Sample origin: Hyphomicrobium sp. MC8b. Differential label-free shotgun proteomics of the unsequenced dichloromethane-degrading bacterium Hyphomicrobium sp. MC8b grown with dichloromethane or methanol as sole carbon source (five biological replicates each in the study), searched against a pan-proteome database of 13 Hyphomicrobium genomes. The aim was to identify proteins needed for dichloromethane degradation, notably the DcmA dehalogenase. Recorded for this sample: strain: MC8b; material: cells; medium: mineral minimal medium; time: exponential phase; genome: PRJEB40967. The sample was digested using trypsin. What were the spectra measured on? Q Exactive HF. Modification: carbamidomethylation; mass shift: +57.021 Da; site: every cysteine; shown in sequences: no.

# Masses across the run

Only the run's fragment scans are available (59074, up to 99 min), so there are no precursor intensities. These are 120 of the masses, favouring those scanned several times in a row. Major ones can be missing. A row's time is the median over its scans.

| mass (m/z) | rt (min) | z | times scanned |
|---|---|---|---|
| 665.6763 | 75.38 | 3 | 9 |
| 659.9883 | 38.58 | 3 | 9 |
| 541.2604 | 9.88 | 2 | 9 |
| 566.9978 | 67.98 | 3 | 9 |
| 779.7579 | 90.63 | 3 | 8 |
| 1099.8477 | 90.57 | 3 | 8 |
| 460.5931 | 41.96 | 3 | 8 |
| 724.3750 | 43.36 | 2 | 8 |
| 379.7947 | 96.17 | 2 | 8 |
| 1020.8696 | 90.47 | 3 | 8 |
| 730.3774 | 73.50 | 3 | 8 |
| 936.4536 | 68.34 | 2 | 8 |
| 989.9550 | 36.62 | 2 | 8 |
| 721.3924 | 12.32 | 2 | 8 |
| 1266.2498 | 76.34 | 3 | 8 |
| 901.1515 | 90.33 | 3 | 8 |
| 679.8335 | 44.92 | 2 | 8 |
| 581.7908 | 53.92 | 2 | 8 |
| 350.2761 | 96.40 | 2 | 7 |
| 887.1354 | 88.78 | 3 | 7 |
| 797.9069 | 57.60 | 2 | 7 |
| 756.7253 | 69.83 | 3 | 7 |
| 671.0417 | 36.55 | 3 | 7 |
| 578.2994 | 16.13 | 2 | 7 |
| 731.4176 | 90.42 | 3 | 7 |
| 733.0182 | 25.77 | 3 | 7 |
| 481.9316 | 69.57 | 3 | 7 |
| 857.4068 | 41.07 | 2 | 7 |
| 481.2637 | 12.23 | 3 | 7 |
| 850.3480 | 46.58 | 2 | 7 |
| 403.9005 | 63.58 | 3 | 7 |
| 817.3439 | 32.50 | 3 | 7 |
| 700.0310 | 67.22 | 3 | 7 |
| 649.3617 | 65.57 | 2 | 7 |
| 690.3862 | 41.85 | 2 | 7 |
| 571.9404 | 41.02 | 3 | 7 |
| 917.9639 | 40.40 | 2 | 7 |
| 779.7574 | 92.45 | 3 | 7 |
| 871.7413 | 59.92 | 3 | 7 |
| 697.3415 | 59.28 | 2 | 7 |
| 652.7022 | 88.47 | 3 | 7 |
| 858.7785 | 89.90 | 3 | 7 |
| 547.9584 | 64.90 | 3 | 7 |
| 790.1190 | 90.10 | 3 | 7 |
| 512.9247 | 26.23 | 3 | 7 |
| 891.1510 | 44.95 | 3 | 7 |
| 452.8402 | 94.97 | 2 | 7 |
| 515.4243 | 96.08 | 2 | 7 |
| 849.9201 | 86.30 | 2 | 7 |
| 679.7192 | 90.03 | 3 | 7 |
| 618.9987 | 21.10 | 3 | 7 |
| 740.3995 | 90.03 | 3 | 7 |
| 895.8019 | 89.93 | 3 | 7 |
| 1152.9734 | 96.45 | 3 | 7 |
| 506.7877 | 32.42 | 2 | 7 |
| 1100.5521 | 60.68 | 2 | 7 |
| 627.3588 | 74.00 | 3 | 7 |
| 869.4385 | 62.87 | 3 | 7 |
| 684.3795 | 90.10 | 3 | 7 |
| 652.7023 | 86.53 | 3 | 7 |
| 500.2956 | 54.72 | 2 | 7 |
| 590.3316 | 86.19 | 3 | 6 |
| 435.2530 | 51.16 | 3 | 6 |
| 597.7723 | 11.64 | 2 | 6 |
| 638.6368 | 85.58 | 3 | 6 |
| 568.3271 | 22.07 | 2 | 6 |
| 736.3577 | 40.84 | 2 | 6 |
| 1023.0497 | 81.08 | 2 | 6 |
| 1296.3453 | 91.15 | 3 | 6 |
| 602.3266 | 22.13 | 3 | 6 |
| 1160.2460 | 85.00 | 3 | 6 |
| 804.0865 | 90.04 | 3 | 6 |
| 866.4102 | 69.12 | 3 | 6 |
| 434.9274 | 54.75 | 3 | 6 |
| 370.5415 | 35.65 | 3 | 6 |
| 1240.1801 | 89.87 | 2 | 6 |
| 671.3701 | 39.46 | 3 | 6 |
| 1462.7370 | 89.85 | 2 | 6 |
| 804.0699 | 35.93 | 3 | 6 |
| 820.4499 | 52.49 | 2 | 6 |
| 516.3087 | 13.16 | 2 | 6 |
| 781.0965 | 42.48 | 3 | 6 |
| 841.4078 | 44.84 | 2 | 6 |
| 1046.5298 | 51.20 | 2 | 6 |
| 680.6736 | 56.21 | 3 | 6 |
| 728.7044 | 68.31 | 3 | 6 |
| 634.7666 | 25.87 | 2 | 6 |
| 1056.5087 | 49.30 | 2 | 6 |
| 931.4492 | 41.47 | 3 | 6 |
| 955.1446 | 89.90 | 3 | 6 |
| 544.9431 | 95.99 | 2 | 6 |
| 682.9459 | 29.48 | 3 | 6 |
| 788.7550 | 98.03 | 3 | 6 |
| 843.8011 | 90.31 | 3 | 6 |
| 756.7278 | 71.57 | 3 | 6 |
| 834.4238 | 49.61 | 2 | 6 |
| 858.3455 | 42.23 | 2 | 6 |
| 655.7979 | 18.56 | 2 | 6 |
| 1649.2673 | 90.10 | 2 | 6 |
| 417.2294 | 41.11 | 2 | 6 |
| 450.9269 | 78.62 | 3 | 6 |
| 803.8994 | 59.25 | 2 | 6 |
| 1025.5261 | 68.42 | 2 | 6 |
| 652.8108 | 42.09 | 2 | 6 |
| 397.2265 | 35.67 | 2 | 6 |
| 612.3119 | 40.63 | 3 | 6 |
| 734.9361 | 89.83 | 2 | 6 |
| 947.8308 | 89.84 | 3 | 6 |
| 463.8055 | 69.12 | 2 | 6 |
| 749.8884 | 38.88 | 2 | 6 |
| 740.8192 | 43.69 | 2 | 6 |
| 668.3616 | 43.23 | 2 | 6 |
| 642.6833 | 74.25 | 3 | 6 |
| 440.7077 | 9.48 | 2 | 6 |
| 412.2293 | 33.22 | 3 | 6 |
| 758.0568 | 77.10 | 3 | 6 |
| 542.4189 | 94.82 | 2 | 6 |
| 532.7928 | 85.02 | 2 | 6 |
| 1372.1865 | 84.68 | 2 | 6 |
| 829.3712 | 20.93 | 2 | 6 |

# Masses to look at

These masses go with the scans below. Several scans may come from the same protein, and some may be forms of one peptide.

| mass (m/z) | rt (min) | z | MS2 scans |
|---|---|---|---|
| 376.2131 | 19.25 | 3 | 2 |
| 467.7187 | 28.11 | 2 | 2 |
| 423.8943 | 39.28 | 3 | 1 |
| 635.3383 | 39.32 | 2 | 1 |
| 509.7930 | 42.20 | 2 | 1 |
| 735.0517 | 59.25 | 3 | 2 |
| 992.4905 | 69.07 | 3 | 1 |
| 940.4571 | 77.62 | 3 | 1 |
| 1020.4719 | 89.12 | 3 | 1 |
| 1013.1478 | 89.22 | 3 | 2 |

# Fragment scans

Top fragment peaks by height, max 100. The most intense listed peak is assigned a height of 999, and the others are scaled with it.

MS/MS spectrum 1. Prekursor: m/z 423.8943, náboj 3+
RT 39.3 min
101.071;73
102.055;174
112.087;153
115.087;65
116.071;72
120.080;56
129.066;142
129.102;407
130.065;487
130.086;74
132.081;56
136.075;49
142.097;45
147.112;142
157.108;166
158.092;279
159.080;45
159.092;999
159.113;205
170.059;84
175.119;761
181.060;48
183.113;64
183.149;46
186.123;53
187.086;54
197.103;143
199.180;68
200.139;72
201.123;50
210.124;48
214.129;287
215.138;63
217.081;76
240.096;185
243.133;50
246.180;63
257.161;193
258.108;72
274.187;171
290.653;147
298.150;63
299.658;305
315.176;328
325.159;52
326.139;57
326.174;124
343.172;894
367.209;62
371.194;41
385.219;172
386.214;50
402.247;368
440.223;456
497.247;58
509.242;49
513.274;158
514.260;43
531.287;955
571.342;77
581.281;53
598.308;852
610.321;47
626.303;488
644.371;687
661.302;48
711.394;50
Plausible peptides:
* RGEPWLEQVR | 0.99
Assigned peaks:
101.071 imm. Q
102.055 imm. E
112.087 imm. R-NH3
157.108 y1-H2O
158.092 y1-NH3
159.092 imm. W
175.119 y1
197.103 b2-NH3
214.129 b2
215.138 int LE-CO
240.096 int EQ-H2O
243.133 int LE
257.161 y2-NH3
258.108 int EQ
274.187 y2
315.176 a3
325.159 b3-H2O
343.172 b3
371.194 int LEQ
385.219 y3-NH3
402.247 y3
440.223 b4
513.274 y4-H2O
514.260 y4-NH3
531.287 y4
598.308 a5
626.303 b5
644.371 y5

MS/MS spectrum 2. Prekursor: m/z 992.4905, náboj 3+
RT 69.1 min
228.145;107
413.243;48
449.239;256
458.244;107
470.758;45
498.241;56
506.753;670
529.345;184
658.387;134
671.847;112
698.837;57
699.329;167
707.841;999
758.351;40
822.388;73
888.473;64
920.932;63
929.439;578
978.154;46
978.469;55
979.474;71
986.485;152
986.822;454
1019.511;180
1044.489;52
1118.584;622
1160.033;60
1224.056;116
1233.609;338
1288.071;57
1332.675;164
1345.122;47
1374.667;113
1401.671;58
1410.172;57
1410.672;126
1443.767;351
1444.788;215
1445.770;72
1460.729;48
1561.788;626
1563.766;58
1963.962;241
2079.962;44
Plausible peptides:
* RAPMLGRDDLSSDTQVDVMTEEQLLR | 0.99
Source protein: DNA-directed RNA polymerase subunit omega (rpoZ, A0A1I7N1Q8, Hyphomicrobium facile)
Assigned peaks:
228.145 b2
449.239 b8^2+
498.241 b9-NH3^2+
506.753 b9^2+
529.345 y4
658.387 y5
698.837 b13-H2O^2+
699.329 b13-NH3^2+
707.841 b13^2+
758.351 b14^2+
822.388 b15^2+
888.473 y7
920.932 b17-NH3^2+
929.439 b17^2+
986.485 p-H2O^3+
986.822 p-NH3^3+
1019.511 y8
1044.489 b19^2+
1118.584 y9
1224.056 b22^2+
1233.609 y10
1288.071 b23^2+
1332.675 y11
1374.667 y24^2+
1401.671 y25-NH3^2+
1410.172 y25^2+
1410.672 y25^2+ iso1
1460.729 y12
1561.788 y13
1963.962 y17

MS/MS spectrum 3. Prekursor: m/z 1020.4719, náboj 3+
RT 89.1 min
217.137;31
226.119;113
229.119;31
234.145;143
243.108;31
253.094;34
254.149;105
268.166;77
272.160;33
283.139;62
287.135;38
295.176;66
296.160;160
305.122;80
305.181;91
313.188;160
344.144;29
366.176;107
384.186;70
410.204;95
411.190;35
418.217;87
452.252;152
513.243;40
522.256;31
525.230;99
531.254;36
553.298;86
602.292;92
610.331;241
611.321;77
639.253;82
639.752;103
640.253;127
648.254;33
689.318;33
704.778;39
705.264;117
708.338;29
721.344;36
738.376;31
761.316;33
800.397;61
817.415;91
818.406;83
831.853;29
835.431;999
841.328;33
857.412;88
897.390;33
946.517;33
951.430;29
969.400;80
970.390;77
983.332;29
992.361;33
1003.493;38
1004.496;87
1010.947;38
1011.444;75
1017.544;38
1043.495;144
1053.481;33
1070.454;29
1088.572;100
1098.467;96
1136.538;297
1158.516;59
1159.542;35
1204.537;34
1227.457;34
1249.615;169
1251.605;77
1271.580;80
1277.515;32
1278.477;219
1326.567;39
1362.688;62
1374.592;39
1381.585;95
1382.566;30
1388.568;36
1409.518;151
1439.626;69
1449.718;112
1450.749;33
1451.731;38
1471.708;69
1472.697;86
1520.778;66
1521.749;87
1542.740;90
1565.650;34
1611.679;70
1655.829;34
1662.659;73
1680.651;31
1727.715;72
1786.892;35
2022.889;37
Plausible peptides: no peptide assigned

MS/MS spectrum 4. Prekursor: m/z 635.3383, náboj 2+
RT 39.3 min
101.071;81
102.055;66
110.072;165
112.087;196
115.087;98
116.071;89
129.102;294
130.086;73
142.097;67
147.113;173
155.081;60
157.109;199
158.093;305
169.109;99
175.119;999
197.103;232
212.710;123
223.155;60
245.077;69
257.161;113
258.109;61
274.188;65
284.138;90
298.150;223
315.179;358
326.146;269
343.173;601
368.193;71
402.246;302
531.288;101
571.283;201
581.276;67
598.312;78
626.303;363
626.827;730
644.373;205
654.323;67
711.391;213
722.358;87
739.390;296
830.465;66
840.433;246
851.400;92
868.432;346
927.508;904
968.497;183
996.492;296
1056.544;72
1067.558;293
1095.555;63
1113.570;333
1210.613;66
The same neutral mass as scan 1, in a different charge state and at about the same time. Recurring here: that scan's b3, b5, y1, y2, y3, y4 and y5.
Plausible peptides:
* RGEPWLEQVR | 0.99
Assigned peaks:
101.071 imm. Q
102.055 imm. E
112.087 imm. R-NH3
157.109 y1-H2O
158.093 y1-NH3
175.119 y1
197.103 b2-NH3
257.161 y2-NH3
258.109 int EQ
274.188 y2
284.138 int PW
315.179 a3
326.146 b3-NH3
343.173 b3
402.246 y3
531.288 y4
598.312 a5
626.303 b5
626.827 p-NH3^2+
644.373 y5
654.323 int PWLEQ
711.391 a6
722.358 b6-NH3
739.390 b6
840.433 a7
851.400 b7-NH3
868.432 b7
927.508 y7
968.497 a8
996.492 b8
1056.544 y8
1067.558 a9
1095.555 b9
1113.570 y9

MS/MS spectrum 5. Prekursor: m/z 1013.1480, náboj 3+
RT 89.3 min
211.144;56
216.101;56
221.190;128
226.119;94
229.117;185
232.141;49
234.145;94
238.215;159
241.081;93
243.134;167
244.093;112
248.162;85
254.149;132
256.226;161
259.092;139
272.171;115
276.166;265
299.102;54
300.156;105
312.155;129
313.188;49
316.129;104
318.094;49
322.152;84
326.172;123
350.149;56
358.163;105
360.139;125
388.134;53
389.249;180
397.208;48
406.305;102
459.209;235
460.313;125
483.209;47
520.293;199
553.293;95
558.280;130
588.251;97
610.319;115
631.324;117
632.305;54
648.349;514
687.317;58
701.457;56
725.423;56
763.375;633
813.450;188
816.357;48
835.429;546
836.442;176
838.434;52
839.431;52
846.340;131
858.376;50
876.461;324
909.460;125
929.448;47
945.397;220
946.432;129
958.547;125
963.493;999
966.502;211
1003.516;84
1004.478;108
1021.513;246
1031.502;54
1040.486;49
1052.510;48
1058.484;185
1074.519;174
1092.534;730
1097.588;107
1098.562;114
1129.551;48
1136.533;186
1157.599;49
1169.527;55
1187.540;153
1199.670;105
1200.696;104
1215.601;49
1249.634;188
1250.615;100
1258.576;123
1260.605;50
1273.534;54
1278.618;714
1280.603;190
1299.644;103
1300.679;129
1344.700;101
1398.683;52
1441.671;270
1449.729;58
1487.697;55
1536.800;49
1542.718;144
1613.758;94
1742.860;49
Plausible peptides:
* QAIDDDSNQTGQMLASLLDWPQGTFASK | 0.90
Assigned peaks:
234.145 y2
313.188 b3
553.293 y5
610.319 y6
835.429 y8
966.502 y18-H2O^2+
1003.516 y9-H2O
1004.478 y9-NH3
1021.513 y9
1136.533 y10
1249.634 y11
1273.534 b12
1344.700 y12-H2O
1449.729 y13

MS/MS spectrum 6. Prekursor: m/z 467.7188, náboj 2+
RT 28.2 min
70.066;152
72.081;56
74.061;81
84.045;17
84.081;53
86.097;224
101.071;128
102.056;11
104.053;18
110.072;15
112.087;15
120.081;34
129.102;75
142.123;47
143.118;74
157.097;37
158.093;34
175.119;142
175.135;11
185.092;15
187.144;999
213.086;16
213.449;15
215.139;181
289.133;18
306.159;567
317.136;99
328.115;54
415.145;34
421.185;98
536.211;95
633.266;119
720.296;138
Plausible peptides:
* TLSPDDMR | 0.99
Source protein: DNA-directed RNA polymerase subunit omega (rpoZ, A0A1I7N1Q8, Hyphomicrobium facile)
Assigned peaks:
70.066 imm. P
74.061 a1
86.097 imm. L/I
104.053 imm. M
112.087 imm. R-NH3
157.097 int SP-CO
158.093 y1-NH3
175.119 y1
185.092 int SP
187.144 a2
213.086 int PD
215.139 b2
289.133 y2-NH3
306.159 y2
317.136 y5^2+
328.115 int PDD
415.145 int SPDD
421.185 y3
536.211 y4
633.266 y5
720.296 y6

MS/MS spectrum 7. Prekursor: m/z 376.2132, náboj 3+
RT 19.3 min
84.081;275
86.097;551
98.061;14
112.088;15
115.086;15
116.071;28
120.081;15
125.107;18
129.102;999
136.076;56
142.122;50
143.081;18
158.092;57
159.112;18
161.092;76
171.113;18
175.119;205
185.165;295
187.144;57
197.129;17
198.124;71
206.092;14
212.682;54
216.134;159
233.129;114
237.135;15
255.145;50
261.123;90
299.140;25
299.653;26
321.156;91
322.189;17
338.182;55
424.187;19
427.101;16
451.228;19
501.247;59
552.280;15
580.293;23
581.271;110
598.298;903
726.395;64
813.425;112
Plausible peptides:
* VLTSKPYYR | 0.99
Assigned peaks:
84.081 imm. K-NH3
86.097 imm. L/I
112.088 imm. R-NH3
136.076 imm. Y
158.092 y1-NH3
175.119 y1
185.165 a2
198.124 int SK-H2O
216.134 int SK
233.129 int PY-CO
261.123 int PY
299.653 y4^2+
321.156 y2-NH3
338.182 y2
424.187 int PYY
501.247 y3
552.280 int KPYY
581.271 y4-NH3
598.298 y4
726.395 y5
813.425 y6

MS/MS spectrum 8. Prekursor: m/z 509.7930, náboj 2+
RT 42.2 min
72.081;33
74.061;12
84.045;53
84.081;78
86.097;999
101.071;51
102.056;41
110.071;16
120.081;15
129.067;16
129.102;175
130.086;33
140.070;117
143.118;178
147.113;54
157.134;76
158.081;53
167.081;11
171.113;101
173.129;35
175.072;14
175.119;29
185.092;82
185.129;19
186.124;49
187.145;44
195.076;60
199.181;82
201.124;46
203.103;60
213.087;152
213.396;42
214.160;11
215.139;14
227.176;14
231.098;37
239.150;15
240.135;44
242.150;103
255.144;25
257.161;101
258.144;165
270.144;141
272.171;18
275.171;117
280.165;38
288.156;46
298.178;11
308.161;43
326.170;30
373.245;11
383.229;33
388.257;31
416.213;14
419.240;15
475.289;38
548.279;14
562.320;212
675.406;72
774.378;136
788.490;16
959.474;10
Plausible peptides:
* ETLISSIQK | 0.99
Source protein: DNA-directed RNA polymerase subunit omega (rpoZ, A0A1I7N1Q8, Hyphomicrobium facile)
Assigned peaks:
74.061 imm. T
84.045 imm. E-H2O
84.081 imm. K-NH3
86.097 imm. L/I
101.071 imm. Q
102.056 a1
129.102 y1-H2O
130.086 y1-NH3
147.113 y1
173.129 int IS-CO
175.072 int SS
187.145 int TL-CO
199.181 int LI-CO
201.124 int IS
203.103 a2
213.087 b2-H2O
215.139 int TL
227.176 int LI
231.098 b2
242.150 int IQ
257.161 y2-H2O
258.144 y2-NH3
270.144 int ISS-H2O
275.171 y2
288.156 int ISS
326.170 b3-H2O
388.257 y3
416.213 int SSIQ
475.289 y4
562.320 y5
675.406 y6
788.490 y7

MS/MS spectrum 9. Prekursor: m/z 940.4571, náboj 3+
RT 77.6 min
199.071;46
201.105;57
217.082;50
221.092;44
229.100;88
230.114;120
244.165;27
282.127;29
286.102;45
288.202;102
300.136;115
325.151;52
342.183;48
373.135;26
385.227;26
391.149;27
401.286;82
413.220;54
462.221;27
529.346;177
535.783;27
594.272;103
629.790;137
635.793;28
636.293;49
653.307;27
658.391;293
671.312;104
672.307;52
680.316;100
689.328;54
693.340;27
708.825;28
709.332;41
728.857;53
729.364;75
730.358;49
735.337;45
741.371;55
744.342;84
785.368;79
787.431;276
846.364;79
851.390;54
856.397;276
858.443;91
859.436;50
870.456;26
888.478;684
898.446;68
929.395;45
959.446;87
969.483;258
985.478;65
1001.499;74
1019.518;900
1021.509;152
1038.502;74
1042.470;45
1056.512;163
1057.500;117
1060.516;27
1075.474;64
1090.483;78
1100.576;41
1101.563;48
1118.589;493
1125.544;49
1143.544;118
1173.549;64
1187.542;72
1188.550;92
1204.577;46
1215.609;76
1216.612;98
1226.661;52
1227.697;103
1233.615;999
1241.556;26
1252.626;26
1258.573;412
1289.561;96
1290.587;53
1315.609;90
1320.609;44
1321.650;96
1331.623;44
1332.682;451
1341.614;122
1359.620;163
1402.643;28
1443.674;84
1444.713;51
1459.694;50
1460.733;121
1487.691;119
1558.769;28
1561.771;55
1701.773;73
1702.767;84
Relative to scan 2, the neutral mass is about 156.10 Da lighter. Shared peaks include that scan's y4, y5, y7, y8, y9, y10, y11 and y12. Moved by the same mass, divided by the ion's charge: scan 2's b13^2+ to 629.790 (b12^2+ here), b14^2+ to 680.316 (b13^2+ here), b15^2+ to 744.342 (b14^2+ here), b17^2+ to 851.390 (b16^2+ here).
Plausible peptides:
* APMLGRDDLSSDTQVDVMTEEQLLR | 0.99
Source protein: DNA-directed RNA polymerase subunit omega (rpoZ, A0A1I7N1Q8, Hyphomicrobium facile)
Assigned peaks:
199.071 int DT-H2O
201.105 int PM-CO
217.082 int DT
229.100 int PM
230.114 int TQ
282.127 b3-H2O
288.202 y2
300.136 b3
342.183 int PML
385.227 a4
391.149 int SSDT
401.286 y3
413.220 b4
529.346 y4
629.790 b12^2+
658.391 y5
671.312 b13-H2O^2+
680.316 b13^2+
735.337 b14-H2O^2+
741.371 b7
744.342 b14^2+
785.368 b15-NH3^2+
787.431 y6
851.390 b16^2+
856.397 b8
888.478 y7
969.483 b9
1001.499 y8-H2O
1019.518 y8
1038.502 b10-H2O
1056.512 b10
1100.576 y9-H2O
1101.563 y9-NH3
1118.589 y9
1125.544 b11-H2O
1143.544 b11
1215.609 y10-H2O
1216.612 y10-H2O iso1
1233.615 y10
1241.556 b12-NH3
1258.573 b12
1331.623 a13
1332.682 y11
1341.614 b13-H2O
1359.620 b13
1460.733 y12
1487.691 b14
1701.773 b16
1702.767 b16 iso1

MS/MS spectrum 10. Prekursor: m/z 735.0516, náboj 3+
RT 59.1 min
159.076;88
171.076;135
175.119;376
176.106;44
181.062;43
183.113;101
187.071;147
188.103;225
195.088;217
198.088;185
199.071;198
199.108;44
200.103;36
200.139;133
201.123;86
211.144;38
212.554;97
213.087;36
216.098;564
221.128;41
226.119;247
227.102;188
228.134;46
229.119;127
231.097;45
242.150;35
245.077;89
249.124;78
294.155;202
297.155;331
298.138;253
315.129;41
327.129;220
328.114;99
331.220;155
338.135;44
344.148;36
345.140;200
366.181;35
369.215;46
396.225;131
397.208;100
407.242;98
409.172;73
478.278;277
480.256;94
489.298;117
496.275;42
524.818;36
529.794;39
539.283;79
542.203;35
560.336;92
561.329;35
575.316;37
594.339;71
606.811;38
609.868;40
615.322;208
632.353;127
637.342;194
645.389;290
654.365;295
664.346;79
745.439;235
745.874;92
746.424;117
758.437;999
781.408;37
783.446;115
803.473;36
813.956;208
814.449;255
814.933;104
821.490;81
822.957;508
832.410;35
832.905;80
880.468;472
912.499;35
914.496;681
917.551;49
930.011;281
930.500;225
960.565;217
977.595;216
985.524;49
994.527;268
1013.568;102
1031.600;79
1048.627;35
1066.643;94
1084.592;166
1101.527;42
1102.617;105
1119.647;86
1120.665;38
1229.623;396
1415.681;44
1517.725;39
Plausible peptides:
* NTEVDEPEAVAAPLLPPERR | 0.99
Source protein: DNA-directed RNA polymerase subunit omega (rpoZ, A0A1I7N1Q8, Hyphomicrobium facile)
Assigned peaks:
175.119 y1
188.103 a2
198.088 b2-H2O
199.071 b2-NH3
199.108 int EP-CO
201.123 int EV-CO
211.144 int PL
213.087 int TE-H2O
216.098 b2
227.102 int EP
229.119 int EV
231.097 int TE
242.150 int AVA
245.077 int DE
298.138 int PEA
327.129 b3-H2O
328.114 b3-NH3
331.220 y2
344.148 int EVD
345.140 b3
397.208 int PEAV
480.256 int PPER
489.298 y8^2+
524.818 y9^2+
539.283 int PEAVAA
560.336 y10^2+
609.868 y11^2+
637.342 y5-NH3
645.389 y12^2+
654.365 y5
758.437 y14^2+
813.956 y15-H2O^2+
814.449 y15-NH3^2+
822.957 y15^2+
880.468 y16^2+
930.011 y17^2+
960.565 y8-NH3
977.595 y8
985.524 y18-H2O^2+
994.527 y18^2+
1031.600 y9-NH3
1048.627 y9

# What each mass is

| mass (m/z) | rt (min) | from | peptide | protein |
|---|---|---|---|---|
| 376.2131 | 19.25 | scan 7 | VLTSKPYYR | - |
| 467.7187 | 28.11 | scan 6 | TLSPDDMR | rpoZ |
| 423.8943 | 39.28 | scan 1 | RGEPWLEQVR | - |
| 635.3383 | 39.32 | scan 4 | RGEPWLEQVR | - |
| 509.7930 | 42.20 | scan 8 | ETLISSIQK | rpoZ |
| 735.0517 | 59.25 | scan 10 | NTEVDEPEAVAAPLLPPERR | rpoZ |
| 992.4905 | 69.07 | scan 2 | RAPMLGRDDLSSDTQVDVMTEEQLLR | rpoZ |
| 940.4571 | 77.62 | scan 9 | APMLGRDDLSSDTQVDVMTEEQLLR | rpoZ |
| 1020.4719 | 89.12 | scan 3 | unknown | - |
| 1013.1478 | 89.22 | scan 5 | QAIDDDSNQTGQMLASLLDWPQGTFASK | - |

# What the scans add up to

- Scans 2, 6, 8, 9 and 10: 5 peptides of DNA-directed RNA polymerase subunit omega (rpoZ, A0A1I7N1Q8, Hyphomicrobium facile). These scans cover residues 57-118 of its 154 residues.